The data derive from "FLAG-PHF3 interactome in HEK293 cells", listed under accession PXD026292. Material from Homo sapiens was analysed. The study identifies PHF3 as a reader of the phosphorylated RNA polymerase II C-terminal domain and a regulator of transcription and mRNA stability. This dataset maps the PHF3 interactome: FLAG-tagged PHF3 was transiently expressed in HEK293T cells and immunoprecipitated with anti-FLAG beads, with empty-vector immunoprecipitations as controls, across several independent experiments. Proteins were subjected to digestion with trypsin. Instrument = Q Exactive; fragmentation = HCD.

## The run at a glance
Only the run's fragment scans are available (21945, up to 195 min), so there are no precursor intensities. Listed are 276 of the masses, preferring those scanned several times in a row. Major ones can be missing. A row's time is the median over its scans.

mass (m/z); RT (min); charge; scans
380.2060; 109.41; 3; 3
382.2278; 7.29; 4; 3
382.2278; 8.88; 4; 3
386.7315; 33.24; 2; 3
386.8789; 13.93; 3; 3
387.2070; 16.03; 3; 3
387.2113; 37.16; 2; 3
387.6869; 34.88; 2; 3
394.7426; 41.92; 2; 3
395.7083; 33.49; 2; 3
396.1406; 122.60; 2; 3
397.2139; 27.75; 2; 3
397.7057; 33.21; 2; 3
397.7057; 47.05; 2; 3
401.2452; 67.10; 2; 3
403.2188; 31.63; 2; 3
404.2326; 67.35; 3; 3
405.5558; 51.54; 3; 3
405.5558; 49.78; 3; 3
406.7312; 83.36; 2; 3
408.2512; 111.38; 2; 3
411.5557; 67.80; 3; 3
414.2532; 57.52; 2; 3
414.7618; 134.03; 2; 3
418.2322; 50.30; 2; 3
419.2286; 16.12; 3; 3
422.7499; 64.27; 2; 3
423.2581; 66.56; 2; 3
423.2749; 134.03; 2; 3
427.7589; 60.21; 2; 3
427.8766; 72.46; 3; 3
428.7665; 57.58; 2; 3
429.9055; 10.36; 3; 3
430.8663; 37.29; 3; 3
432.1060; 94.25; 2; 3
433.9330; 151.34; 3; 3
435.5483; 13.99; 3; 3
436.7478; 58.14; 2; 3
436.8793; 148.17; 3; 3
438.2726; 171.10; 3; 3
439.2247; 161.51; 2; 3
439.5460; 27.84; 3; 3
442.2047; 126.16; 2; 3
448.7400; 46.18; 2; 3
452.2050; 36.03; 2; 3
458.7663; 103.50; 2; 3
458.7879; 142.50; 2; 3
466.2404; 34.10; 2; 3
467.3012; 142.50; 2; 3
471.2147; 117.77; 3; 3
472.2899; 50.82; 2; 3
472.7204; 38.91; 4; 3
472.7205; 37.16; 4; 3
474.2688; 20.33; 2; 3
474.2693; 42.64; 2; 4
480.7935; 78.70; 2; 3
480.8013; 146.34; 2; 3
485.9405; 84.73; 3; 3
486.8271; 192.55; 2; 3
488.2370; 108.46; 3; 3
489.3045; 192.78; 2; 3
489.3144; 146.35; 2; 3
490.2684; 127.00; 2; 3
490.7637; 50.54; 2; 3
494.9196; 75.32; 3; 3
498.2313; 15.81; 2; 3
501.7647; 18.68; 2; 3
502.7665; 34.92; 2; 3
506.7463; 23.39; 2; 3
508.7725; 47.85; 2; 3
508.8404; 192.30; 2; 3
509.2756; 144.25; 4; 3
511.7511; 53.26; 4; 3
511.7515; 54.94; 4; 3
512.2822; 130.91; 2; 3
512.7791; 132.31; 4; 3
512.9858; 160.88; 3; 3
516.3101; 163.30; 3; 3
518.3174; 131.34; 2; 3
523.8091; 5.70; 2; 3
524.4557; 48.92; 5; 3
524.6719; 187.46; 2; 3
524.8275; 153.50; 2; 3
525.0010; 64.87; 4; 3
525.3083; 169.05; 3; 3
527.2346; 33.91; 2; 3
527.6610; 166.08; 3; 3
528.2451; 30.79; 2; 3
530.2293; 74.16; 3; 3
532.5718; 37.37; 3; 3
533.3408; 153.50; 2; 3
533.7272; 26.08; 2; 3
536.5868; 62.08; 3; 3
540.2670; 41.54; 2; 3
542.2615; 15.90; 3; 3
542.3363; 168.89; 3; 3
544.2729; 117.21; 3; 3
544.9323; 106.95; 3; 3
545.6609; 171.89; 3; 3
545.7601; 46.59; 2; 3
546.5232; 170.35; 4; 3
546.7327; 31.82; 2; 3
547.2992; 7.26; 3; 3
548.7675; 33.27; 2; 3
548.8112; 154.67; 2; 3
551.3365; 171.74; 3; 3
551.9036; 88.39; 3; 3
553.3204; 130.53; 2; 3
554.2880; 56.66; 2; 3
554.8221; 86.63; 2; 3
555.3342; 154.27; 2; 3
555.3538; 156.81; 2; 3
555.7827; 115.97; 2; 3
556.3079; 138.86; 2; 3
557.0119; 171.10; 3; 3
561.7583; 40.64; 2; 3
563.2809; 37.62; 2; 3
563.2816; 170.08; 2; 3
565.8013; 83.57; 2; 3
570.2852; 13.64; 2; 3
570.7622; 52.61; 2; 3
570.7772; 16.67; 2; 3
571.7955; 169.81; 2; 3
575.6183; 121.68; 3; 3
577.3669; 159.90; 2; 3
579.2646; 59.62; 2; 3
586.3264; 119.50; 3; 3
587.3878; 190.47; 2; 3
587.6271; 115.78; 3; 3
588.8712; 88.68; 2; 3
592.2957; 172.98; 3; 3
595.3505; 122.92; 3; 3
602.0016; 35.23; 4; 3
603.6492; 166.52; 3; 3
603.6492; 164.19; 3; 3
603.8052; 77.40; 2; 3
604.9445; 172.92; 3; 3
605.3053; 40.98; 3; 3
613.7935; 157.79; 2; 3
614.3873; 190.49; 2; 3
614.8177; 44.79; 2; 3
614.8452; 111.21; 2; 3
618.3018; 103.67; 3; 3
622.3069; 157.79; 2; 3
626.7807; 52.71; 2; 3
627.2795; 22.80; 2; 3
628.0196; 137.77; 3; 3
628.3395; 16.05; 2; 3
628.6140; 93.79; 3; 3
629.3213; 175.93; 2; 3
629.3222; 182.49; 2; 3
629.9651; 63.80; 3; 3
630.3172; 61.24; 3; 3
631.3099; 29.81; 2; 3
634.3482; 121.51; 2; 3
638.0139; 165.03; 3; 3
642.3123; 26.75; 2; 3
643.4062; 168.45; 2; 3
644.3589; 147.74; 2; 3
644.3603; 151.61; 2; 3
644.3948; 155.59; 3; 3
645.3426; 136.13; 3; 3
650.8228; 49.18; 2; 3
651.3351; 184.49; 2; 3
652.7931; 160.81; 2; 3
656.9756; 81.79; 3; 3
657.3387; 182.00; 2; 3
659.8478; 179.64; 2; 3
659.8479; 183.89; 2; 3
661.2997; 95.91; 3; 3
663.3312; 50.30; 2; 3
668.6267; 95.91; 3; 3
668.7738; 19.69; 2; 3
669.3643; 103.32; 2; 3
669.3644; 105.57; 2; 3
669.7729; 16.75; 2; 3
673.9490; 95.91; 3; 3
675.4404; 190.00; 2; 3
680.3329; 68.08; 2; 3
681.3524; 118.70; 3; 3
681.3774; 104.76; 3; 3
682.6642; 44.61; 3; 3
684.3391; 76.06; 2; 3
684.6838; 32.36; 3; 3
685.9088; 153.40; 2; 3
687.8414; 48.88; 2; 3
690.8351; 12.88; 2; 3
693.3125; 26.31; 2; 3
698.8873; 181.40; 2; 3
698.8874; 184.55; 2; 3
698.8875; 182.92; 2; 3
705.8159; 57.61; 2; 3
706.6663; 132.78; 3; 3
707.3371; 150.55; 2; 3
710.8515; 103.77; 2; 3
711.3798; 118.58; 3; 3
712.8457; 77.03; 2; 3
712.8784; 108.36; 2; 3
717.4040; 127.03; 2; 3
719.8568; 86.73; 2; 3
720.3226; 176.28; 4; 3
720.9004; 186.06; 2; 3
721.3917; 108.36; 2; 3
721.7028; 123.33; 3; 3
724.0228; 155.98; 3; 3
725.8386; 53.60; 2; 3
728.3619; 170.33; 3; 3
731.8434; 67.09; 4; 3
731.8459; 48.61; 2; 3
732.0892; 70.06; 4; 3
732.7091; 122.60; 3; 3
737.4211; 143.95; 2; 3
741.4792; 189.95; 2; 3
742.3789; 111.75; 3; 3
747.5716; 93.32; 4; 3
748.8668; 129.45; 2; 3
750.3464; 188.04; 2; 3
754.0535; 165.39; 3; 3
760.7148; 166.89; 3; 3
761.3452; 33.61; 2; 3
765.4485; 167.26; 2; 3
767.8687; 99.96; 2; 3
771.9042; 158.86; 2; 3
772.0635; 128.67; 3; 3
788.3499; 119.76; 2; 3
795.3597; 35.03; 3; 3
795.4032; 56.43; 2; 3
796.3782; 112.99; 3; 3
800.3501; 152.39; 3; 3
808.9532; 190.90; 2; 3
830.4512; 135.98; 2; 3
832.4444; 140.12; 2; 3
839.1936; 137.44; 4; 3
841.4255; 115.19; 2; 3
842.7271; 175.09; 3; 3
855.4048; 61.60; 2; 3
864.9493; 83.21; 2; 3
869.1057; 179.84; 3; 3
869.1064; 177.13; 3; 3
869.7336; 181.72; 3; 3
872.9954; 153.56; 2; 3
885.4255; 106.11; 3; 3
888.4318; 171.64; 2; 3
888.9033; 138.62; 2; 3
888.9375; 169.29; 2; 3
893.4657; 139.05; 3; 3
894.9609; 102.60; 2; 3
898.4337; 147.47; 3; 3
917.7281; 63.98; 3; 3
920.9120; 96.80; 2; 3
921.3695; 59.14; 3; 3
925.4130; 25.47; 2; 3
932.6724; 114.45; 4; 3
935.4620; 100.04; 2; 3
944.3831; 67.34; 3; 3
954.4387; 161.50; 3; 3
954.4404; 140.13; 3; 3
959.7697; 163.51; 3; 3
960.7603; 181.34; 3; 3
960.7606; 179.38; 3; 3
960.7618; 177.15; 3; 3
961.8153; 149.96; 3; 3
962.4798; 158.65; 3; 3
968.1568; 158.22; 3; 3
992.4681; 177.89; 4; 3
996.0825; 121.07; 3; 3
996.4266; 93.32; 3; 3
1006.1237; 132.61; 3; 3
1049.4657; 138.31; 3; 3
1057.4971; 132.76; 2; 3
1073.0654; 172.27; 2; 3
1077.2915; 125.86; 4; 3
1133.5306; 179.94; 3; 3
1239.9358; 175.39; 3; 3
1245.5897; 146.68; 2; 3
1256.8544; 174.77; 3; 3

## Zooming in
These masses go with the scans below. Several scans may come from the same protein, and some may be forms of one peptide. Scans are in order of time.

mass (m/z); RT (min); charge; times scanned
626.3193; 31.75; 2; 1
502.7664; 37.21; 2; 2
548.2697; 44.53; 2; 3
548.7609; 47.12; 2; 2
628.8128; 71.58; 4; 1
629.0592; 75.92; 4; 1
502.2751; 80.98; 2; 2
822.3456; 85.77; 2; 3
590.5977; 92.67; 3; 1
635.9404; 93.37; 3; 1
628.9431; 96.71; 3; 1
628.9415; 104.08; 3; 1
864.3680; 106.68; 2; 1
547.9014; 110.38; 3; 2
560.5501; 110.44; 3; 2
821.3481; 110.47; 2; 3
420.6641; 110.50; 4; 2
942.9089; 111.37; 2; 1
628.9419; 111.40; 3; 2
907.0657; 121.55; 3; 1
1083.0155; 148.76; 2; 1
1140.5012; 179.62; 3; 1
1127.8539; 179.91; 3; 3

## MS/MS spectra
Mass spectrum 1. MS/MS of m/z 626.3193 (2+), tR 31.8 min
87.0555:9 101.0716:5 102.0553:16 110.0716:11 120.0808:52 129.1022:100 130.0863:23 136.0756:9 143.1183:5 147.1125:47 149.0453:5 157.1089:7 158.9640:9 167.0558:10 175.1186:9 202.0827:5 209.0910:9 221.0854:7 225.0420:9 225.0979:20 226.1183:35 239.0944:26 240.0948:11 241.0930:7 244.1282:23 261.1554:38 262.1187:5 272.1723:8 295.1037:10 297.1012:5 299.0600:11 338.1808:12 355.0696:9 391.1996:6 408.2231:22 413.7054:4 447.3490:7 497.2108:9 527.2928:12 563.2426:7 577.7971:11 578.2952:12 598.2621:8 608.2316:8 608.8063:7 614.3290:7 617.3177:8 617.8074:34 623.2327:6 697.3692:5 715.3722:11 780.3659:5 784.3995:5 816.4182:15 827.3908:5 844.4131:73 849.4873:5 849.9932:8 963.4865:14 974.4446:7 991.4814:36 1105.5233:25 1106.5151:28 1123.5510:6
Marked peaks: 87.0555 [immonium N], 101.0716 [immonium Q], 102.0553 [immonium E], 120.0808 [immonium F], 129.1022 [y1-H2O], 130.0863 [y1-NH3], 147.1125 [y1], 244.1282 [y2-NH3], 261.1554 [y2], 262.1187 [int(FN)], 391.1996 [y3-NH3], 408.2231 [y3], 413.7054 [b7-H2O(2+)], 527.2928 [b4], 614.3290 [b5], 617.3177 [prec-H2O(2+)], 617.8074 [prec-NH3(2+)], 715.3722 [b6], 816.4182 [a7], 827.3908 [b7-NH3], 844.4131 [b7], 963.4865 [a8], 991.4814 [b8], 1105.5233 [b9]
What it could be: {"RQLESTEFNK": "99%"}
Protein: PHD finger protein 3 (PHF3, Q92576)

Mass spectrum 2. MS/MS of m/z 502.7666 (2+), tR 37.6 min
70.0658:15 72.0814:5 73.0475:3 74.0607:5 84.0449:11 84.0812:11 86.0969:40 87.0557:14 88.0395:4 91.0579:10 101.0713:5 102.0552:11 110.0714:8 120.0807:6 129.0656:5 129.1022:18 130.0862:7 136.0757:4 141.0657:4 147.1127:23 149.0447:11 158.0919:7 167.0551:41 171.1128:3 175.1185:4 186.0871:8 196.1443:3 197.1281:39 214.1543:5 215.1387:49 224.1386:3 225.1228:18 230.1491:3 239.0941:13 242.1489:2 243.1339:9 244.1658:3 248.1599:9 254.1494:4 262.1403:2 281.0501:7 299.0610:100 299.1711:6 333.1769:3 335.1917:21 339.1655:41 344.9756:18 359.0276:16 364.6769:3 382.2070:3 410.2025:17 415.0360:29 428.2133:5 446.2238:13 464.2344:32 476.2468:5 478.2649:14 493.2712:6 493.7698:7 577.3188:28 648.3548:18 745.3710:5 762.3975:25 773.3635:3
Marked peaks: 74.0607 [immonium T], 84.0449 [immonium E-H2O], 84.0812 [immonium K-NH3], 86.0969 [immonium L/I], 87.0557 [immonium N], 102.0552 [a1], 129.1022 [y1-H2O], 130.0862 [y1-NH3], 147.1127 [y1], 158.0919 [int(NA-CO)], 186.0871 [int(NA)], 215.1387 [a2], 225.1228 [b2-H2O], 230.1491 [y2-H2O], 243.1339 [b2], 248.1599 [y2], 299.1711 [int(LNA)], 335.1917 [y3], 339.1655 [b3-H2O], 410.2025 [b4-H2O], 428.2133 [b4], 446.2238 [y4-H2O], 464.2344 [y4], 577.3188 [y5], 648.3548 [y6], 745.3710 [y7-NH3], 762.3975 [y7]
What it could be: {"Q(+0.98)LNAIESTK": "98%"}
Protein: PHD finger protein 3 (PHF3, Q92576)

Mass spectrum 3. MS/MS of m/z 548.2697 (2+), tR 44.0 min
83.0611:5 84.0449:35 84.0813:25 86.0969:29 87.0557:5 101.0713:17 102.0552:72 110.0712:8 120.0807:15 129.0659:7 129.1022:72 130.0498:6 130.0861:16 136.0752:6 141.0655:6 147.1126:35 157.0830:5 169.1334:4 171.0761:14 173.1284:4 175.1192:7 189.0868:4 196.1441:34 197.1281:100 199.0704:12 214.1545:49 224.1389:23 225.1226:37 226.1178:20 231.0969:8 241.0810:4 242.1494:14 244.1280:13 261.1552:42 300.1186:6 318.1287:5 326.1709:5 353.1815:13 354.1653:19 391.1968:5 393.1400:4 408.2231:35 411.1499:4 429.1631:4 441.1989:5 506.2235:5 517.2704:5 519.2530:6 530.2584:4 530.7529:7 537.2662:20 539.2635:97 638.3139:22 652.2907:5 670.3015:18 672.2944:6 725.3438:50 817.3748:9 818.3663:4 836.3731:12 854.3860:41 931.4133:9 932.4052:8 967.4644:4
Compared with scan 1, the neutral mass is about 156.10 Da lighter. The peaks in common include scan 1's y1, y2 and y3.
Marked peaks: 84.0449 [immonium E-H2O], 84.0813 [immonium K-NH3], 86.0969 [immonium L/I], 87.0557 [immonium N], 101.0713 [a1], 102.0552 [immonium E], 120.0807 [immonium F], 129.1022 [y1-H2O], 130.0861 [y1-NH3], 147.1126 [y1], 171.0761 [int(ST-H2O)], 189.0868 [int(ST)], 214.1545 [a2], 224.1389 [b2-H2O], 225.1226 [b2-NH3], 231.0969 [int(TE)], 242.1494 [b2], 244.1280 [y2-NH3], 261.1552 [y2], 300.1186 [int(EST-H2O)], 318.1287 [int(EST)], 353.1815 [b3-H2O], 354.1653 [b3-NH3], 391.1968 [y3-NH3], 408.2231 [y3], 441.1989 [b4-NH3], 519.2530 [y4-H2O], 537.2662 [y4], 539.2635 [prec-H2O(2+)], 638.3139 [y5], 670.3015 [b6-H2O], 725.3438 [y6], 817.3748 [b7-H2O], 836.3731 [y7-H2O], 854.3860 [y7], 931.4133 [b8-H2O], 932.4052 [b8-NH3], 967.4644 [y8]
What it could be: {"QLESTEFNK": "99%"}
Protein: PHD finger protein 3 (PHF3, Q92576)

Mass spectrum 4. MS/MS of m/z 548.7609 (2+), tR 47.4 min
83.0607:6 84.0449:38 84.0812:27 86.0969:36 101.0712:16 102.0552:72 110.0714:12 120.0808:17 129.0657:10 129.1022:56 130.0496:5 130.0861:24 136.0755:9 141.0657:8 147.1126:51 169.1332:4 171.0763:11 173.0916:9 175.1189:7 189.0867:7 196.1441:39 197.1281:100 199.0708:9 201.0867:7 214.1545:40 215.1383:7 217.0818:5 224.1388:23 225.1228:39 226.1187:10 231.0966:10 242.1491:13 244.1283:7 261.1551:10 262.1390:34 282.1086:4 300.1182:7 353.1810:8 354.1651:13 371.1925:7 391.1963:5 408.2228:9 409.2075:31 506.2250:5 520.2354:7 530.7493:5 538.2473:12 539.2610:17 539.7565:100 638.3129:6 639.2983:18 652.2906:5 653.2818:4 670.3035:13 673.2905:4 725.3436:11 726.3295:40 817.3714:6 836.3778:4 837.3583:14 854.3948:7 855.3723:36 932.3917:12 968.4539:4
Compared with scan 3, this peptide measures about 0.98 Da heavier. Shared peaks include scan 3's b2 and y1. Shifted by that mass: that scan's y2 to 262.1390, y3 to 409.2075, y4 to 538.2473, y5 to 639.2983, y6 to 726.3295.
Marked peaks: 84.0449 [immonium E-H2O], 84.0812 [immonium K-NH3], 86.0969 [immonium L/I], 101.0712 [a1], 102.0552 [immonium E], 120.0808 [immonium F], 129.1022 [y1-H2O], 130.0861 [y1-NH3], 147.1126 [y1], 171.0763 [int(ST-H2O)], 189.0867 [int(ST)], 199.0708 [int(ES-H2O)], 214.1545 [a2], 217.0818 [int(ES)], 224.1388 [b2-H2O], 225.1228 [b2-NH3], 231.0966 [int(TE)], 242.1491 [b2], 244.1283 [y2-H2O], 262.1390 [y2], 353.1810 [b3-H2O], 354.1651 [b3-NH3], 371.1925 [b3], 391.1963 [y3-H2O], 409.2075 [y3], 520.2354 [y4-H2O], 538.2473 [y4], 539.7565 [prec-H2O(2+)], 639.2983 [y5], 670.3035 [b6-H2O], 726.3295 [y6], 817.3714 [b7-H2O], 837.3583 [y7-H2O], 855.3723 [y7], 932.3917 [b8-H2O], 968.4539 [y8]
What it could be: {"QLESTEFN(+0.98)K": "99%"}
Protein: PHD finger protein 3 (PHF3, Q92576)

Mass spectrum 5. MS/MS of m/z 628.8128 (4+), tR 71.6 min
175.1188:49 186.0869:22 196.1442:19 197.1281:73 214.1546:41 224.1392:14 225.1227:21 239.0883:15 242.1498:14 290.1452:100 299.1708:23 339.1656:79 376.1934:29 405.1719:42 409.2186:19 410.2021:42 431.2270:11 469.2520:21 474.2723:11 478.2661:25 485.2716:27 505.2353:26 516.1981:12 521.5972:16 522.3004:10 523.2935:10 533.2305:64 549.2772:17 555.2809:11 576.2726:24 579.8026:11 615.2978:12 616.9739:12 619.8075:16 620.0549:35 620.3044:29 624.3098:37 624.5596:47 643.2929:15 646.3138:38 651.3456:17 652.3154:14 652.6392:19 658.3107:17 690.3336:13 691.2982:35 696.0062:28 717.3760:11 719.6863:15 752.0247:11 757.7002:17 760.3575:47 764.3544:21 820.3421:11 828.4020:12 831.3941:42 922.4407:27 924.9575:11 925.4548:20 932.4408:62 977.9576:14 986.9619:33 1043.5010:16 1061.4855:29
Marked peaks: 175.1188 [y1], 186.0869 [int(NA)], 214.1546 [a2], 224.1392 [b2-H2O], 225.1227 [b2-NH3], 242.1498 [b2], 290.1452 [y2], 299.1708 [int(LNA)], 339.1656 [b3-NH3], 405.1719 [y3], 409.2186 [b4-H2O], 410.2021 [b4-NH3], 522.3004 [b5-H2O], 533.2305 [y4], 615.2978 [y16(3+)], 624.3098 [prec-H2O(4+)], 624.5596 [prec-NH3(4+)], 643.2929 [y11(2+)], 646.3138 [y5], 651.3456 [b6-H2O], 658.3107 [y17(3+)], 696.0062 [y18(3+)], 717.3760 [b13-H2O(2+)], 719.6863 [y19(3+)], 757.7002 [y20(3+)], 760.3575 [y6], 764.3544 [y13(2+)], 828.4020 [y14(2+)], 831.3941 [y7], 922.4407 [y16(2+)], 924.9575 [b17-H2O(2+)], 925.4548 [b17-NH3(2+)], 932.4408 [y8], 977.9576 [y17-H2O(2+)], 986.9619 [y17(2+)], 1043.5010 [y18(2+)], 1061.4855 [y9]
What it could be: {"QLNAIESTKIESHETANLQDDR": "99%"}
Protein: PHD finger protein 3 (PHF3, Q92576)

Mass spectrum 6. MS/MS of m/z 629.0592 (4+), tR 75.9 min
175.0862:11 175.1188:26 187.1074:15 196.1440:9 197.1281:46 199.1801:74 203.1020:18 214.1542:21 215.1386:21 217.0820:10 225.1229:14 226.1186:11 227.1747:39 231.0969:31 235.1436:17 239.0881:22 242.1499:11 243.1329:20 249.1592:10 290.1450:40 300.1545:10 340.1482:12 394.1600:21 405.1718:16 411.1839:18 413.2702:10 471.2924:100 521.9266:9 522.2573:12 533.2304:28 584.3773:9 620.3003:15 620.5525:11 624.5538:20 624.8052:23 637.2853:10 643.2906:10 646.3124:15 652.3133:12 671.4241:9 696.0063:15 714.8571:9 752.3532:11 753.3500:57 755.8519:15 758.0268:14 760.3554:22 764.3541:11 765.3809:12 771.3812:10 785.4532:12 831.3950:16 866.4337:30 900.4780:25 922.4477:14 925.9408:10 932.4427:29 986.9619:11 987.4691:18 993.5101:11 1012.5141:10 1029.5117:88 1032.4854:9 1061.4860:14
Against scan 5, this peptide measures about 0.99 Da heavier. The peaks in common include that scan's y7, y8, y9, y11(2+), y13(2+), y16(2+), y17(2+) and y18(3+). Moved by the same mass, divided by the ion's charge: scan 5's y20(3+) to 758.0268.
Marked peaks: 175.1188 [y1], 214.1542 [a2], 225.1229 [b2-NH3], 242.1499 [b2], 290.1450 [y2], 300.1545 [int(LN(+0.98)A)], 340.1482 [b3-NH3], 405.1718 [y3], 411.1839 [b4-NH3], 533.2304 [y4], 624.5538 [prec-H2O(4+)], 624.8052 [prec-NH3(4+)], 643.2906 [y11(2+)], 646.3124 [y5], 696.0063 [y18(3+)], 758.0268 [y20(3+)], 760.3554 [y6], 764.3541 [y13(2+)], 831.3950 [y7], 922.4477 [y16(2+)], 925.9408 [b17-NH3(2+)], 932.4427 [y8], 986.9619 [y17(2+)], 987.4691 [y17(2+) iso1], 1061.4860 [y9]
What it could be: {"QLN(+0.98)AIESTKIESHETANLQDDR": "95%"}
Protein: PHD finger protein 3 (PHF3, Q92576)

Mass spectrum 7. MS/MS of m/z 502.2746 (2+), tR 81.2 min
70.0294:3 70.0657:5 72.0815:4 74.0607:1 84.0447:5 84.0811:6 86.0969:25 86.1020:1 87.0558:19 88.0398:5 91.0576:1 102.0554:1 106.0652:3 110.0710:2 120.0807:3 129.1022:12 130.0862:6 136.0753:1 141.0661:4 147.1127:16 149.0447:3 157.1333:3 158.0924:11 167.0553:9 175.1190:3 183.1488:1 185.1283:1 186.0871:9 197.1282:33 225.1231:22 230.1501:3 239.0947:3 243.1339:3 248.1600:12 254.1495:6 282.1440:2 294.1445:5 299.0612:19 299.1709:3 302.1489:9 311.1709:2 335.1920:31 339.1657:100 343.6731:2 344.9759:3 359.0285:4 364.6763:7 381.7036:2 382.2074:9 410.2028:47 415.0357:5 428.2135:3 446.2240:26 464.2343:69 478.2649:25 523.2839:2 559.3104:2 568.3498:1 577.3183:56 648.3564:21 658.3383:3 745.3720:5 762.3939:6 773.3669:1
Against scan 2, the neutral mass is about 0.98 Da lighter. Shared peaks include that scan's y1, y2, y3, y4, y5, y6 and y7.
Marked peaks: 74.0607 [immonium T], 84.0447 [immonium E-H2O], 84.0811 [immonium K-NH3], 86.0969 [immonium L/I], 87.0558 [immonium N], 102.0554 [immonium E], 129.1022 [y1-H2O], 130.0862 [y1-NH3], 147.1127 [y1], 157.1333 [int(AI-CO)], 158.0924 [int(NA-CO)], 185.1283 [int(AI)], 186.0871 [int(NA)], 225.1231 [b2-NH3], 230.1501 [y2-H2O], 243.1339 [int(IE)], 248.1600 [y2], 299.1709 [int(LNA)], 335.1920 [y3], 339.1657 [b3-NH3], 381.7036 [y7(2+)], 410.2028 [b4-NH3], 428.2135 [int(NAIE)], 446.2240 [y4-H2O], 464.2343 [y4], 523.2839 [b5-NH3], 559.3104 [y5-H2O], 577.3183 [y5], 648.3564 [y6], 745.3720 [y7-NH3], 762.3939 [y7]
What it could be: {"QLNAIESTK": "99%"}
Protein: PHD finger protein 3 (PHF3, Q92576)

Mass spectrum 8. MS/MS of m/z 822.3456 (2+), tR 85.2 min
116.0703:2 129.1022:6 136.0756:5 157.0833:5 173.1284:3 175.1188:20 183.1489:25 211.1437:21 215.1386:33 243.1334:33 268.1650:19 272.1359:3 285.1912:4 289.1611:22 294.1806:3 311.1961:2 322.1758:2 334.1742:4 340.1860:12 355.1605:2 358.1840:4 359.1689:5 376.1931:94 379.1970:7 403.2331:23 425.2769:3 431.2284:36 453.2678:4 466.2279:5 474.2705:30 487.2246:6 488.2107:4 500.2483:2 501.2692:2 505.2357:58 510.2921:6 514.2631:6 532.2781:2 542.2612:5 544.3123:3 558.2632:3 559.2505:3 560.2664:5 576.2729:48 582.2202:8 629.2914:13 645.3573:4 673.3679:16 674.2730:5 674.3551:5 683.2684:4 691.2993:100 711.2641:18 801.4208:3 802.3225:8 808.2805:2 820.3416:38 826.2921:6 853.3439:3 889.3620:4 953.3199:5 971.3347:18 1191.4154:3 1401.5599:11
Marked peaks: 136.0756 [immonium Y], 175.1188 [y1], 183.1489 [int(PL-CO)], 211.1437 [int(PL)], 215.1386 [a2], 243.1334 [b2], 268.1650 [int(PLG)], 272.1359 [y2-NH3], 289.1611 [y2], 322.1758 [b3-H2O], 334.1742 [int(LGY)], 340.1860 [b3], 358.1840 [y3-H2O], 359.1689 [y3-NH3], 376.1931 [y3], 425.2769 [a4], 431.2284 [int(PLGY)], 453.2678 [b4], 487.2246 [y4-H2O], 488.2107 [y4-NH3], 505.2357 [y4], 510.2921 [b5], 558.2632 [y5-H2O], 559.2505 [y5-NH3], 576.2729 [y5], 582.2202 [int(PLGYC(+47.98))], 674.2730 [y6-NH3], 691.2993 [y6], 711.2641 [int(PLGYC(+47.98)E)], 820.3416 [y7], 953.3199 [y8-H2O], 971.3347 [y8], 1191.4154 [y10], 1401.5599 [y12]
What it could be: {"IEPLGYC(+47.98)EDAESNR": "90%"}
Protein: PHD finger protein 3 (PHF3, Q92576)

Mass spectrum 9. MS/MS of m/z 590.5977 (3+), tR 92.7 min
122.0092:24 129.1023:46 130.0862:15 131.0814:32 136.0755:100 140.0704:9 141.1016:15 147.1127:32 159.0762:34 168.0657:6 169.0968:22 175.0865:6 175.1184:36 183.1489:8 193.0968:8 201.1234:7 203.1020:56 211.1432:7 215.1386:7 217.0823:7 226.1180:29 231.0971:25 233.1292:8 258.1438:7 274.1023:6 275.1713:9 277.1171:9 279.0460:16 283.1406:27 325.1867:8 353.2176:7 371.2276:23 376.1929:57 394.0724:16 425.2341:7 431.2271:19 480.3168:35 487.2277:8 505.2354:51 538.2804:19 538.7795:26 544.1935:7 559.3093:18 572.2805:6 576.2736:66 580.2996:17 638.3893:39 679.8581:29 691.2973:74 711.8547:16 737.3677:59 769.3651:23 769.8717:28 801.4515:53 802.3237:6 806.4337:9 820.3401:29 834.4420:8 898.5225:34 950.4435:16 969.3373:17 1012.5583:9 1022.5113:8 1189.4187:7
Against scan 8, this peptide measures about 126.09 Da heavier. Recurring here: that scan's y1, y3, y4, y5, y6 and y7.
Marked peaks: 136.0755 [immonium Y], 175.1184 [y1], 183.1489 [int(PL-CO)], 211.1432 [int(PL)], 217.0823 [int(ES)], 279.0460 [int(C(+45.99)E)], 353.2176 [b3-H2O], 371.2276 [b3], 376.1929 [y3], 394.0724 [int(C(+45.99)ED)], 431.2271 [int(PLGY)], 487.2277 [y4-H2O], 505.2354 [y4], 576.2736 [y5], 638.3893 [b6], 691.2973 [y6], 801.4515 [b7], 802.3237 [y7-H2O], 820.3401 [y7], 950.4435 [b8], 969.3373 [y8], 1189.4187 [y10]
What it could be: {"KIEPLGYC(+45.99)EDAESNR": "99%"}
Protein: PHD finger protein 3 (PHF3, Q92576)

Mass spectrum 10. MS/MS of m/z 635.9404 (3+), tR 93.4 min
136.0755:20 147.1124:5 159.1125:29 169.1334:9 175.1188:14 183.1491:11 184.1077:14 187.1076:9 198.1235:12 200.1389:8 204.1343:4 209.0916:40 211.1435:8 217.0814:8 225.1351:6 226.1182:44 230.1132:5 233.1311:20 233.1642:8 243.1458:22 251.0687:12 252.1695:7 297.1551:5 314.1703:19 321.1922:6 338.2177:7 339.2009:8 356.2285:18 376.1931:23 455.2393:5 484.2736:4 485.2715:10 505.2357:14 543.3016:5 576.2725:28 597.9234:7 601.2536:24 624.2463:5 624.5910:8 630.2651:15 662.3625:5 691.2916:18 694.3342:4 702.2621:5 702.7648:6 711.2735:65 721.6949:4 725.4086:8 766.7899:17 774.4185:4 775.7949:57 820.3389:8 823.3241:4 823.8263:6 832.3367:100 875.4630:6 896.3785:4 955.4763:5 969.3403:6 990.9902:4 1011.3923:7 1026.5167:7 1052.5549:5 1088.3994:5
Marked peaks: no ion series assigned
What it could be: no peptide assigned

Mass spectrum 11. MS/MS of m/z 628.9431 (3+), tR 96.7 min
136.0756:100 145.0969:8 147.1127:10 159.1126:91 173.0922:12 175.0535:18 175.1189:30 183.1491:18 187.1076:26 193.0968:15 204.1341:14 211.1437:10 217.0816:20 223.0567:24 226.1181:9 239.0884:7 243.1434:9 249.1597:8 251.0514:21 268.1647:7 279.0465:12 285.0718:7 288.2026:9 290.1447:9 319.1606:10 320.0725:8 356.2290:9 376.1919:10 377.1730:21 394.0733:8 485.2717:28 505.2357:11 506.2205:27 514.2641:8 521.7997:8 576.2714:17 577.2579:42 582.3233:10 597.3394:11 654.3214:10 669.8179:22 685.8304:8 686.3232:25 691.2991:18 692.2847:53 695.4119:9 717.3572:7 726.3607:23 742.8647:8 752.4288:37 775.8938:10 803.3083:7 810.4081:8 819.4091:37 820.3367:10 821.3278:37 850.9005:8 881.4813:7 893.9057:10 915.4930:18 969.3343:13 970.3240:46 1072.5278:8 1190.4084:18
Marked peaks: 136.0756 [immonium Y], 175.1189 [y1], 183.1491 [int(PL-CO)], 211.1437 [int(PL)], 217.0816 [int(ES)], 226.1181 [b2-NH3], 243.1434 [b2], 251.0514 [int(C(+45.99)E-CO)], 268.1647 [int(PLG)], 279.0465 [int(C(+45.99)E)], 290.1447 [y2], 356.2290 [b3], 394.0733 [int(C(+45.99)ED)], 485.2717 [b4], 506.2205 [y4], 577.2579 [y5], 582.3233 [b5], 692.2847 [y6], 695.4119 [b6], 752.4288 [b7], 821.3278 [y7], 915.4930 [b8], 970.3240 [y8], 1190.4084 [y10]
What it could be: {"NKIEPLGYC(+45.99)EDAESN(+0.98)R": "98%"}
Protein: PHD finger protein 3 (PHF3, Q92576)

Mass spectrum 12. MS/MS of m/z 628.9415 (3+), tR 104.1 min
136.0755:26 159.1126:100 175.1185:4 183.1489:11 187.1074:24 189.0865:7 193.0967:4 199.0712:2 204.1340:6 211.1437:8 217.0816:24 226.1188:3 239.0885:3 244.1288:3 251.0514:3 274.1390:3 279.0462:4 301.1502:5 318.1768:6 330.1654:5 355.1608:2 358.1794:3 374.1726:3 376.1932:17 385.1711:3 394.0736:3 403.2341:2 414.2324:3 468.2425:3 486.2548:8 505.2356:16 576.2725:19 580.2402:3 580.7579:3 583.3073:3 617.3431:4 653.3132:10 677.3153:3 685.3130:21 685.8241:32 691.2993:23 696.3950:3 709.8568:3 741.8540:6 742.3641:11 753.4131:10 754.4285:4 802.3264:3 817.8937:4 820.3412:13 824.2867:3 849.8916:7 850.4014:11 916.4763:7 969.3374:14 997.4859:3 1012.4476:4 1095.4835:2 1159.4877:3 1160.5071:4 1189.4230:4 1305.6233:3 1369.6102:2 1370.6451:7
Compared with scan 9, this peptide measures about 115.03 Da heavier. The peaks in common include that scan's y1, y3, y4, y5, y6, y7, y8 and y10. Shifted by that mass: that scan's b3 to 486.2548 (b4 here), b6 to 753.4131 (b7 here), b7 to 916.4763 (b8 here).
Marked peaks: 136.0755 [immonium Y], 175.1185 [y1], 226.1188 [b2-H2O], 244.1288 [b2], 358.1794 [y3-H2O], 376.1932 [y3], 394.0736 [int(C(+45.99)ED)], 468.2425 [b4-H2O], 486.2548 [b4], 505.2356 [y4], 576.2725 [y5], 583.3073 [b5], 691.2993 [y6], 696.3950 [b6], 753.4131 [b7], 802.3264 [y7-H2O], 820.3412 [y7], 916.4763 [b8], 969.3374 [y8], 1189.4230 [y10]
What it could be: {"N(+0.98)KIEPLGYC(+45.99)EDAESNR": "98%"}
Protein: PHD finger protein 3 (PHF3, Q92576)

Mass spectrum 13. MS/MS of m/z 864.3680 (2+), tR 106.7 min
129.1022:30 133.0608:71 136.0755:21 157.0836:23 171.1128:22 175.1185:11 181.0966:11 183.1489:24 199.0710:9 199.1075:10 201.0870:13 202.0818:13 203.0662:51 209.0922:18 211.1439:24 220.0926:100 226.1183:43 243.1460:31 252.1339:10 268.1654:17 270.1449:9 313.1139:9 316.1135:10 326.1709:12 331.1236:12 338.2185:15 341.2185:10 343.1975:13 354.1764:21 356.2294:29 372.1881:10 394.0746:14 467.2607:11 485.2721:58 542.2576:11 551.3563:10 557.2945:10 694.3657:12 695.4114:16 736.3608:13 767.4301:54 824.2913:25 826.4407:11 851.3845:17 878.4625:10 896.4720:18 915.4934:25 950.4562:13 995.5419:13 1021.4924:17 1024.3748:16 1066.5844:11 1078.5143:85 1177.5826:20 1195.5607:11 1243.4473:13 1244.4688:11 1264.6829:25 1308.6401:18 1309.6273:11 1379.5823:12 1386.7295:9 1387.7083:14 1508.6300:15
Compared with scan 11, this peptide measures about 157.09 Da lighter. Recurring here: that scan's b2, b3, b4, b6 and b8. Moved by the same mass: scan 11's y2 to 133.0608 (y1 here).
Marked peaks: 133.0608 [y1], 136.0755 [immonium Y], 171.1128 [int(LG)], 183.1489 [int(PL-CO)], 201.0870 [int(AE)], 202.0818 [y2-H2O], 203.0662 [y2-NH3], 211.1439 [int(PL)], 220.0926 [y2], 226.1183 [b2-NH3], 243.1460 [b2], 268.1654 [int(PLG)], 316.1135 [int(EDA)], 331.1236 [y3-H2O], 338.2185 [b3-H2O], 356.2294 [b3], 394.0746 [int(C(+45.99)ED)], 467.2607 [b4-H2O], 485.2721 [b4], 695.4114 [b6], 915.4934 [b8], 1243.4473 [y11], 1379.5823 [b12], 1508.6300 [b13]
What it could be: {"NKIEPLGYC(+45.99)EDAESN": "99%"}
Protein: PHD finger protein 3 (PHF3, Q92576)

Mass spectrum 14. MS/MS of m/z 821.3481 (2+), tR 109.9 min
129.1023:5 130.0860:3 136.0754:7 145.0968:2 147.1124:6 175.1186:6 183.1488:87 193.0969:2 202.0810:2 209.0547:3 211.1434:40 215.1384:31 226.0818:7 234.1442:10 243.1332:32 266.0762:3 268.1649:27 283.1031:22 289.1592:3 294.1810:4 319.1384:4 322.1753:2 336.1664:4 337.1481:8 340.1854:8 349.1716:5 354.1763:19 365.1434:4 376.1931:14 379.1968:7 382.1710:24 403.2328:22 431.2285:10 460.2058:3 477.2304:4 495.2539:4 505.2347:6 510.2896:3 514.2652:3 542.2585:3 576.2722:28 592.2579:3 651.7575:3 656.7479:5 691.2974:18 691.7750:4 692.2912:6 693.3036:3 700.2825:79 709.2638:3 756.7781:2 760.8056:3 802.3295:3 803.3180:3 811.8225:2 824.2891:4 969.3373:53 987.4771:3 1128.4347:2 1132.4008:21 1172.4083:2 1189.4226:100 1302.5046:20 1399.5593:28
Against scan 8, the neutral mass is about 1.99 Da lighter. Shared peaks include that scan's b3, b5, y1, y2, y3, y4, y5 and y6. Shifted by that mass: that scan's y8 to 969.3373, y10 to 1189.4226, y12 to 1399.5593.
Marked peaks: 136.0754 [immonium Y], 175.1186 [y1], 183.1488 [int(PL-CO)], 202.0810 [int(SN)], 211.1434 [int(PL)], 215.1384 [a2], 243.1332 [b2], 268.1649 [int(PLG)], 289.1592 [y2], 322.1753 [b3-H2O], 340.1854 [b3], 376.1931 [y3], 431.2285 [int(PLGY)], 505.2347 [y4], 510.2896 [b5], 576.2722 [y5], 651.7575 [y11(2+)], 691.2974 [y6], 691.7750 [y12-NH3(2+)], 700.2825 [y12(2+)], 709.2638 [int(PLGYC(+45.99)E)], 802.3295 [y7-H2O], 803.3180 [y7-NH3], 969.3373 [y8], 1132.4008 [y9], 1189.4226 [y10], 1302.5046 [y11], 1399.5593 [y12]
What it could be: {"IEPLGYC(+45.99)EDAESNR": "99%"}
Protein: PHD finger protein 3 (PHF3, Q92576)

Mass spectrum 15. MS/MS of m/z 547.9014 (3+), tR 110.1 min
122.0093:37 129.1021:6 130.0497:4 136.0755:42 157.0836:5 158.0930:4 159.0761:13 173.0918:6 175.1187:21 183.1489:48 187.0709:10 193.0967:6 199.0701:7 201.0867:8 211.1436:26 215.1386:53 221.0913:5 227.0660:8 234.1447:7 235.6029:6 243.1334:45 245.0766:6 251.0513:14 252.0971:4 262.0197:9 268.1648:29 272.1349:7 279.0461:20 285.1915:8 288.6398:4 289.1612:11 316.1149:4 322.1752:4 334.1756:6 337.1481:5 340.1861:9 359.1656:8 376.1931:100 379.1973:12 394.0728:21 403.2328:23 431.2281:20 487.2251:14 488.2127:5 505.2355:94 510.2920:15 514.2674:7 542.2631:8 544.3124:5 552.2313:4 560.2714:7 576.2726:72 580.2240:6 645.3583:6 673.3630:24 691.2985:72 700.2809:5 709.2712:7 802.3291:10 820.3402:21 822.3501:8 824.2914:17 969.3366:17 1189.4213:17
The same neutral mass as scan 14, in a different charge state and at about the same time. The peaks in common include that scan's y2, y3, y4, y5, y6, y8, y10 and y12(2+).
Marked peaks: 136.0755 [immonium Y], 158.0930 [y1-NH3], 159.0761 [int(DA-CO)], 173.0918 [int(AE-CO)], 175.1187 [y1], 183.1489 [int(PL-CO)], 187.0709 [int(DA)], 193.0967 [int(GY-CO)], 201.0867 [int(AE)], 211.1436 [int(PL)], 215.1386 [a2], 221.0913 [int(GY)], 227.0660 [int(ED-H2O)], 243.1334 [b2], 245.0766 [int(ED)], 251.0513 [int(C(+45.99)E-CO)], 268.1648 [int(PLG)], 272.1349 [y2-NH3], 279.0461 [int(C(+45.99)E)], 288.6398 [y5(2+)], 289.1612 [y2], 316.1149 [int(EDA)], 322.1752 [b3-H2O], 334.1756 [int(LGY)], 337.1481 [y6-H2O(2+)], 340.1861 [b3], 359.1656 [y3-NH3], 376.1931 [y3], 394.0728 [int(C(+45.99)ED)], 431.2281 [int(PLGY)], 487.2251 [y4-H2O], 488.2127 [y4-NH3], 505.2355 [y4], 510.2920 [b5], 576.2726 [y5], 580.2240 [int(PLGYC(+45.99))], 691.2985 [y6], 700.2809 [y12(2+)], 709.2712 [int(PLGYC(+45.99)E)], 802.3291 [y7-H2O], 820.3402 [y7], 822.3501 [b7], 969.3366 [y8], 1189.4213 [y10]
What it could be: {"IEPLGYC(+45.99)EDAESNR": "99%"}
Protein: PHD finger protein 3 (PHF3, Q92576)

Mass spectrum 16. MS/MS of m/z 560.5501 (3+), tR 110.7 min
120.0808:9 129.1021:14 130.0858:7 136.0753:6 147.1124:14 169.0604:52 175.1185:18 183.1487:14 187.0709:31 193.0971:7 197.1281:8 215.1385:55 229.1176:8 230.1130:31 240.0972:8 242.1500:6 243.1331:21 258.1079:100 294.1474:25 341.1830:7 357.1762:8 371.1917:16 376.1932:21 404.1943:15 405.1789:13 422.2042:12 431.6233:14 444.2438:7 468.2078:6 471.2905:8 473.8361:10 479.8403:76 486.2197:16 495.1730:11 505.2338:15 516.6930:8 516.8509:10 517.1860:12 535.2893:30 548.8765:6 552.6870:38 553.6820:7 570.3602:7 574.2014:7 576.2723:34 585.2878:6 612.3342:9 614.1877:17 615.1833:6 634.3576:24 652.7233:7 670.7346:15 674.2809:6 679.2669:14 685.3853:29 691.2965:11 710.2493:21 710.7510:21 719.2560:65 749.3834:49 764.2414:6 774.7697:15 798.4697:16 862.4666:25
Against scan 15, this peptide measures about 37.95 Da heavier. Shared peaks include that scan's b2, y1, y3, y4, y5 and y6. Shifted by that mass, divided by the ion's charge: that scan's y12(2+) to 719.2560.
Marked peaks: 136.0753 [immonium Y], 175.1185 [y1], 215.1385 [a2], 243.1331 [b2], 376.1932 [y3], 479.8403 [y12(3+)], 505.2338 [y4], 576.2723 [y5], 614.1877 [y10(2+)], 670.7346 [y11(2+)], 691.2965 [y6], 710.2493 [y12-H2O(2+)], 710.7510 [y12-H2O(2+) iso1], 719.2560 [y12(2+)], 774.7697 [y13-H2O(2+)]
What it could be: {"IEPLGYC(+45.99)EDAESNR, carrying a calcium ion in place of two protons (+37.947 Da) at an undetermined site": "90%"}
Protein: PHD finger protein 3 (PHF3, Q92576)

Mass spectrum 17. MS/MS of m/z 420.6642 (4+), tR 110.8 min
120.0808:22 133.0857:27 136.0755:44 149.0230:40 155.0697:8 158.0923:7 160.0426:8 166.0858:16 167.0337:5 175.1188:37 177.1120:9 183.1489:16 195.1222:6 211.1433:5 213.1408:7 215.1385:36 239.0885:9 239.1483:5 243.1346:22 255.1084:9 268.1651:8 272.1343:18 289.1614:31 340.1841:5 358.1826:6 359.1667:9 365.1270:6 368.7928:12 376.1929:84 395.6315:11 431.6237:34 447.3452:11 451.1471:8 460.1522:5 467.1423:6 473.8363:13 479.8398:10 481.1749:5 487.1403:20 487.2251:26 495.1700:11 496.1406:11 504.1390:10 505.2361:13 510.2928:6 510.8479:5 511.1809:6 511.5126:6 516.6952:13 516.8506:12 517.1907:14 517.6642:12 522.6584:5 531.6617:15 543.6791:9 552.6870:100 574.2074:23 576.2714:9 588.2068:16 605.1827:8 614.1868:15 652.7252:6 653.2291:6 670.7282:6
The same neutral mass as scan 16, at another charge and at about the same time. A modification may sit on another residue here, which would move the fragments between the two sites. Recurring here: that scan's b2, y1, y3, y4, y5, y10(2+) and y11(2+).
Marked peaks: 136.0755 [immonium Y], 158.0923 [y1-NH3], 175.1188 [y1], 215.1385 [a2], 243.1346 [b2], 268.1651 [int(PLG)], 272.1343 [y2-NH3], 289.1614 [y2], 340.1841 [b3], 358.1826 [y3-H2O], 359.1667 [y3-NH3], 365.1270 [y6(2+)], 376.1929 [y3], 487.2251 [y4-H2O], 504.1390 [y8(2+)], 505.2361 [y4], 510.2928 [b5], 576.2714 [y5], 605.1827 [y10-H2O(2+)], 614.1868 [y10(2+)], 670.7282 [y11(2+)]
What it could be: {"IEPLGYC(+45.99)EDAESNR, carrying a calcium ion in place of two protons (+37.947 Da) at an undetermined site": "90%"}
Protein: PHD finger protein 3 (PHF3, Q92576)

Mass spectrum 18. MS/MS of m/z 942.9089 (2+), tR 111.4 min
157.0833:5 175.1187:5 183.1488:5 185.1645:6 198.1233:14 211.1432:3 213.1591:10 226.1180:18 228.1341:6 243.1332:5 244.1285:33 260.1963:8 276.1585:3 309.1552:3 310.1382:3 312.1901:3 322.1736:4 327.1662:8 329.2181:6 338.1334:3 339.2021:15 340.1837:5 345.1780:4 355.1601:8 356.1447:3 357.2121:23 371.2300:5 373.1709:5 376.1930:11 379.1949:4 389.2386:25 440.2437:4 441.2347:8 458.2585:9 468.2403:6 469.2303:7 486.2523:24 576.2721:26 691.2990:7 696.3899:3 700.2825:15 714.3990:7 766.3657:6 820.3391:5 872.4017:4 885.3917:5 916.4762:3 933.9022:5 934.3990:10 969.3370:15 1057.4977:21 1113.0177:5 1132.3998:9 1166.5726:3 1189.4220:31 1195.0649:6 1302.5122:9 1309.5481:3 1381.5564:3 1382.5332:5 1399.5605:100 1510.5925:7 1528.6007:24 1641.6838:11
The same neutral mass as scan 12, at another charge, but 7 min later. Shared peaks include that scan's b8, y1, y3, y5, y6, y7, y8 and y10.
Marked peaks: 175.1187 [y1], 183.1488 [int(PL-CO)], 211.1432 [int(PL)], 226.1180 [b2-H2O], 243.1332 [int(IE)], 244.1285 [b2], 329.2181 [a3], 339.2021 [b3-H2O], 340.1837 [b3-NH3], 357.2121 [b3], 371.2300 [int(KIE)], 376.1930 [y3], 458.2585 [a4], 468.2403 [b4-H2O], 469.2303 [b4-NH3], 486.2523 [b4], 576.2721 [y5], 691.2990 [y6], 696.3899 [b6], 700.2825 [y12(2+)], 820.3391 [y7], 885.3917 [y15(2+)], 916.4762 [b8], 933.9022 [prec-H2O(2+)], 934.3990 [prec-NH3(2+)], 969.3370 [y8], 1132.3998 [y9], 1189.4220 [y10], 1302.5122 [y11], 1309.5481 [b11], 1381.5564 [y12-H2O], 1382.5332 [y12-NH3], 1399.5605 [y12], 1510.5925 [y13-H2O], 1528.6007 [y13], 1641.6838 [y14]
What it could be: {"N(+0.98)KIEPLGYC(+45.99)EDAESNR": "99%"}
Protein: PHD finger protein 3 (PHF3, Q92576)

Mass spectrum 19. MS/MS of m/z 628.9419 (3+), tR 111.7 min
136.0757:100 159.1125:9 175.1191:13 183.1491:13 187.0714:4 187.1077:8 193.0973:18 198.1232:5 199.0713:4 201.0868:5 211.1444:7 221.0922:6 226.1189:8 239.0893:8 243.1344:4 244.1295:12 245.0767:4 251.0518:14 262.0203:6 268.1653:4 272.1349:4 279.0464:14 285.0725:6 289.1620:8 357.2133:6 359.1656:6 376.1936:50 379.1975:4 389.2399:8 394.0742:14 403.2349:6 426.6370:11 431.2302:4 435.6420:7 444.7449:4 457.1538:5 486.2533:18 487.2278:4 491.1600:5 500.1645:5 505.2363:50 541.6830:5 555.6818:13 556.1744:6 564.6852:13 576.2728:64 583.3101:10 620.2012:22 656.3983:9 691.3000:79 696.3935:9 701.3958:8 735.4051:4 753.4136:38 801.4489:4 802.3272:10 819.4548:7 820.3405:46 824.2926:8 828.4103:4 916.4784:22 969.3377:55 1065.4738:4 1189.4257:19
The same neutral mass as scan 18, in a different charge state and at about the same time. Recurring here: that scan's b8, y1, y3, y5, y6, y7, y8 and y10.
Marked peaks: 136.0757 [immonium Y], 175.1191 [y1], 183.1491 [int(PL-CO)], 187.0714 [int(DA)], 193.0973 [int(GY-CO)], 201.0868 [int(AE)], 211.1444 [int(PL)], 221.0922 [int(GY)], 226.1189 [b2-H2O], 243.1344 [int(IE)], 244.1295 [b2], 245.0767 [int(ED)], 251.0518 [int(C(+45.99)E-CO)], 268.1653 [int(PLG)], 272.1349 [y2-NH3], 279.0464 [int(C(+45.99)E)], 289.1620 [y2], 357.2133 [b3], 359.1656 [y3-NH3], 376.1936 [y3], 394.0742 [int(C(+45.99)ED)], 431.2302 [int(PLGY)], 486.2533 [b4], 487.2278 [y4-H2O], 505.2363 [y4], 576.2728 [y5], 583.3101 [b5], 691.3000 [y6], 696.3935 [b6], 735.4051 [b7-H2O], 753.4136 [b7], 802.3272 [y7-H2O], 820.3405 [y7], 916.4784 [b8], 969.3377 [y8], 1065.4738 [b9], 1189.4257 [y10]
What it could be: {"N(+0.98)KIEPLGYC(+45.99)EDAESNR": "99%"}
Protein: PHD finger protein 3 (PHF3, Q92576)

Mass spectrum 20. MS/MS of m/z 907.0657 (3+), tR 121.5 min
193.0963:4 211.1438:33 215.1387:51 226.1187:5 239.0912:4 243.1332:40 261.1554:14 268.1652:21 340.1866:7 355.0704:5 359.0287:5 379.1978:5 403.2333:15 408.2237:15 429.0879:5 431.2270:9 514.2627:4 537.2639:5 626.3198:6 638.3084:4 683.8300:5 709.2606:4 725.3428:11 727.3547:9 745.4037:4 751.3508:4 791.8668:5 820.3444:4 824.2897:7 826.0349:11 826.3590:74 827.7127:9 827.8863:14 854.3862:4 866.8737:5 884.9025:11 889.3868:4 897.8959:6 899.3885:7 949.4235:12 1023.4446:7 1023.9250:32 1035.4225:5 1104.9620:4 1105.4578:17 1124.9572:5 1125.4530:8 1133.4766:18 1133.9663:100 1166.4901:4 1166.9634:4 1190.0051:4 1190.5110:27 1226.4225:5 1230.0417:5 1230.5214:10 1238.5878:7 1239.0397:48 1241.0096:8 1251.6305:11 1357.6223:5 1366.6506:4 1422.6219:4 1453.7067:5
Compared with scan 15, the neutral mass is about 1077.49 Da heavier. Recurring here: that scan's b2 and b3. Shifted by that mass, divided by the ion's charge: scan 15's y2 to 1366.6506 (y11 here), y3 to 1453.7067 (y12 here), y12(2+) to 1239.0397 (y21(2+) here).
Marked peaks: 211.1438 [int(PL)], 215.1387 [a2], 243.1332 [b2], 261.1554 [y2], 268.1652 [int(PLG)], 340.1866 [b3], 408.2237 [y3], 431.2270 [int(PLGY)], 537.2639 [y4], 626.3198 [y10(2+)], 638.3084 [y5], 683.8300 [y11(2+)], 725.3428 [y6], 727.3547 [y12(2+)], 791.8668 [y13(2+)], 826.3590 [y21(3+)], 854.3862 [y7], 884.9025 [y15(2+)], 949.4235 [y16(2+)], 1023.9250 [y17(2+)], 1105.4578 [y18(2+)], 1124.9572 [y19-H2O(2+)], 1125.4530 [y19-NH3(2+)], 1133.9663 [y19(2+)], 1190.5110 [y20(2+)], 1230.0417 [b21(2+)], 1230.5214 [y21-NH3(2+)], 1239.0397 [y21(2+)], 1251.6305 [y10], 1366.6506 [y11], 1453.7067 [y12]
What it could be: {"IEPLGYC(+45.99)EDAESN(+0.98)RQLESTEFNK": "98%"}
Protein: PHD finger protein 3 (PHF3, Q92576)

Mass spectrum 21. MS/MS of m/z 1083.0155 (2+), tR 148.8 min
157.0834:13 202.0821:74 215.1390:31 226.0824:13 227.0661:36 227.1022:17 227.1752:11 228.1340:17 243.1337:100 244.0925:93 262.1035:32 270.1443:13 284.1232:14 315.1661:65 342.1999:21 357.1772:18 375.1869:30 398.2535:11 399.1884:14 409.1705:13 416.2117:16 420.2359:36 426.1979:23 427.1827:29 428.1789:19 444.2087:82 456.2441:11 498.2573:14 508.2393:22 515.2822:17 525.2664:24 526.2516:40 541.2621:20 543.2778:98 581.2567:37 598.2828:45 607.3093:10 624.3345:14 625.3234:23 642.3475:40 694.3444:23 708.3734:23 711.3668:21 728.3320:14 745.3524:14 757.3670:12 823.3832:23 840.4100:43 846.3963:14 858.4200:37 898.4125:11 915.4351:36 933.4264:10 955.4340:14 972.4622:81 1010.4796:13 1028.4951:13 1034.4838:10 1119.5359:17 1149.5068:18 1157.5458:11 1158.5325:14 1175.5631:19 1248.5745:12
Marked peaks: 202.0821 [b2], 215.1390 [int(LE-CO)], 227.1022 [int(PE)], 227.1752 [int(IL)], 228.1340 [int(NL)], 243.1337 [int(LE)], 244.0925 [y2-H2O], 262.1035 [y2], 284.1232 [int(GPE)], 315.1661 [b3], 342.1999 [int(LEV)], 357.1772 [y3-H2O], 375.1869 [y3], 416.2117 [a4], 426.1979 [b4-H2O], 427.1827 [b4-NH3], 428.1789 [int(PESN)], 444.2087 [b4], 456.2441 [int(NLEV)], 515.2822 [a5], 525.2664 [b5-H2O], 526.2516 [b5-NH3], 541.2621 [int(PESNI)], 543.2778 [b5], 624.3345 [b6-H2O], 625.3234 [b6-NH3], 642.3475 [b6], 757.3670 [b7], 840.4100 [b8-H2O], 858.4200 [b8], 898.4125 [y8-NH3], 915.4351 [y8], 955.4340 [y9-NH3], 972.4622 [y9], 1028.4951 [b10-H2O], 1119.5359 [y10], 1175.5631 [b11-H2O]
What it could be: {"SNLEVVDTSTFGPESNILEN": "99%"}
Protein: PHD finger protein 3 (PHF3, Q92576)

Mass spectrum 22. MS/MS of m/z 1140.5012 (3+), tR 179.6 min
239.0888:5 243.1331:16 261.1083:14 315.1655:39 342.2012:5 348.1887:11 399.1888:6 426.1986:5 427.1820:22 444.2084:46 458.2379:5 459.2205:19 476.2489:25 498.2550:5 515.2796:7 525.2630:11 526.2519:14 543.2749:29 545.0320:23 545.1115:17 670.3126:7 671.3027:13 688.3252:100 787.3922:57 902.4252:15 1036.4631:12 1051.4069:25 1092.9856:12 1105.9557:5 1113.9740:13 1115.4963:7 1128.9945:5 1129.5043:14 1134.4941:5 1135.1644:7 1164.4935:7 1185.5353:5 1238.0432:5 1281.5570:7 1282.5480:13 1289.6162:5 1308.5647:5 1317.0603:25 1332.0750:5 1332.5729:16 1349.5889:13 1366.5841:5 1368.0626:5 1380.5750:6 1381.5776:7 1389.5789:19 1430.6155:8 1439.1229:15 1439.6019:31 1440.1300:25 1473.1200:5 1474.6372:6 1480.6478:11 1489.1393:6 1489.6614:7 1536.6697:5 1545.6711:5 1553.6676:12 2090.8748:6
Against scan 21, the neutral mass is about 1254.47 Da heavier. Recurring here: that scan's b3, b4 and b5.
Marked peaks: 243.1331 [int(LE)], 315.1655 [b3], 342.2012 [int(LEV)], 348.1887 [y3], 426.1986 [b4-H2O], 427.1820 [b4-NH3], 444.2084 [b4], 458.2379 [y4-H2O], 459.2205 [y4-NH3], 476.2489 [y4], 525.2630 [b5-H2O], 526.2519 [b5-NH3], 543.2749 [b5], 670.3126 [y6-H2O], 671.3027 [y6-NH3], 688.3252 [y6], 787.3922 [y7], 902.4252 [y8], 1051.4069 [y9], 1113.9740 [y20(2+)], 1134.4941 [prec-H2O(3+)], 1164.4935 [y10], 1238.0432 [y22(2+)], 1281.5570 [y23(2+)], 1332.0750 [y24(2+)], 1332.5729 [y12-NH3], 1349.5889 [y12], 1380.5750 [y25-H2O(2+)], 1389.5789 [y25(2+)], 1430.6155 [y26-NH3(2+)], 1439.1229 [y26(2+)]
What it could be: {"SNLEVVDTSTFGPESNILENAIC(+45.99)DVPDQNSK plus a calcium ion in place of two protons (+37.947 Da), site not determined": "90%"}
Protein: PHD finger protein 3 (PHF3, Q92576)

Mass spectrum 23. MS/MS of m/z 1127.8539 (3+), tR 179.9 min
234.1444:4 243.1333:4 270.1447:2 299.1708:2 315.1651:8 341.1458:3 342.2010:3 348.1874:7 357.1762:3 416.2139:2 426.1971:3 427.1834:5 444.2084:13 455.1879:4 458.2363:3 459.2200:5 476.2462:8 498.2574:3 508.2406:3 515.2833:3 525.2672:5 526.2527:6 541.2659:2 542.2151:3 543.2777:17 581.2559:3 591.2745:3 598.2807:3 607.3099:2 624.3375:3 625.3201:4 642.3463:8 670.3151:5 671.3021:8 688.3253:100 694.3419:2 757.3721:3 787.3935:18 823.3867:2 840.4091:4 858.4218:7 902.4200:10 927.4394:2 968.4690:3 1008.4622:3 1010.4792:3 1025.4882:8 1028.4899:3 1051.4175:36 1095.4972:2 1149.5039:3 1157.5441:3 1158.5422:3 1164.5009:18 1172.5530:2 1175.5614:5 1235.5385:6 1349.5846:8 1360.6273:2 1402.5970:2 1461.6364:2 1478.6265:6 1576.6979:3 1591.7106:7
Against scan 22, this peptide measures about 37.94 Da lighter. Shared peaks include scan 22's y3, y4, y6, y7, y8, y9, y10 and y12.
Marked peaks: 234.1444 [y2], 243.1333 [int(LE)], 299.1708 [int(NAI)], 315.1651 [b3], 341.1458 [int(PDQ)], 342.2010 [int(LEV)], 348.1874 [y3], 357.1762 [int(NLE)], 416.2139 [a4], 426.1971 [b4-H2O], 427.1834 [b4-NH3], 444.2084 [b4], 455.1879 [int(PDQN)], 458.2363 [y4-H2O], 459.2200 [y4-NH3], 476.2462 [y4], 515.2833 [a5], 525.2672 [b5-H2O], 526.2527 [b5-NH3], 543.2777 [b5], 591.2745 [y5], 624.3375 [b6-H2O], 625.3201 [b6-NH3], 642.3463 [b6], 670.3151 [y6-H2O], 671.3021 [y6-NH3], 688.3253 [y6], 757.3721 [b7], 787.3935 [y7], 840.4091 [b8-H2O], 858.4218 [b8], 902.4200 [y8], 927.4394 [b9-H2O], 1028.4899 [b10-H2O], 1051.4175 [y9], 1164.5009 [y10], 1175.5614 [b11-H2O], 1235.5385 [y11], 1349.5846 [y12], 1478.6265 [y13], 1591.7106 [y14]
What it could be: {"SNLEVVDTSTFGPESNILENAIC(+45.99)DVPDQNSK": "99%"}
Protein: PHD finger protein 3 (PHF3, Q92576)

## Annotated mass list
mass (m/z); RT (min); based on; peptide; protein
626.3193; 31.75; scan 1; RQLESTEFNK; PHF3
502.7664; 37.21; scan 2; Q(+0.98)LNAIESTK; PHF3
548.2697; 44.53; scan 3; QLESTEFNK; PHF3
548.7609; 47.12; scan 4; QLESTEFN(+0.98)K; PHF3
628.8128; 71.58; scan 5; QLNAIESTKIESHETANLQDDR; PHF3
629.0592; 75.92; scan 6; QLN(+0.98)AIESTKIESHETANLQDDR; PHF3
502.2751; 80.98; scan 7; QLNAIESTK; PHF3
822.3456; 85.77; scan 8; IEPLGYC(+47.98)EDAESNR; PHF3
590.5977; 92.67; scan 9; KIEPLGYC(+45.99)EDAESNR; PHF3
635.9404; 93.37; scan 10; not assigned; -
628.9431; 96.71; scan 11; NKIEPLGYC(+45.99)EDAESN(+0.98)R; PHF3
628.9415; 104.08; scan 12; N(+0.98)KIEPLGYC(+45.99)EDAESNR; PHF3
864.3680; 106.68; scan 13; NKIEPLGYC(+45.99)EDAESN; PHF3
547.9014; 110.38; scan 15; IEPLGYC(+45.99)EDAESNR; PHF3
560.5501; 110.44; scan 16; IEPLGYC(+45.99)EDAESNR plus a calcium ion in place of two protons (+37.947 Da), site not determined; PHF3
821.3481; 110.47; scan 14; IEPLGYC(+45.99)EDAESNR; PHF3
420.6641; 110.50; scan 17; IEPLGYC(+45.99)EDAESNR with a calcium ion in place of two protons (+37.947 Da) (unlocalised); PHF3
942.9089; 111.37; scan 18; N(+0.98)KIEPLGYC(+45.99)EDAESNR; PHF3
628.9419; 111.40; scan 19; N(+0.98)KIEPLGYC(+45.99)EDAESNR; PHF3
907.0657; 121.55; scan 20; IEPLGYC(+45.99)EDAESN(+0.98)RQLESTEFNK; PHF3
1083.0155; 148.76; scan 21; SNLEVVDTSTFGPESNILEN; PHF3
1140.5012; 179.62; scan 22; SNLEVVDTSTFGPESNILENAIC(+45.99)DVPDQNSK + a calcium ion in place of two protons (+37.947 Da) (site open); PHF3
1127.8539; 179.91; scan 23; SNLEVVDTSTFGPESNILENAIC(+45.99)DVPDQNSK; PHF3

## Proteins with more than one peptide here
- Scans 1, 2, 3, 4, 5, 6, 7, 8, 9, 11, 12, 13, 14, 15, 16, 17, 18, 19, 20, 21, 22 and 23: 11 peptides of PHD finger protein 3 (PHF3, Q92576). These scans cover residues 394-471 of its 2039 residues.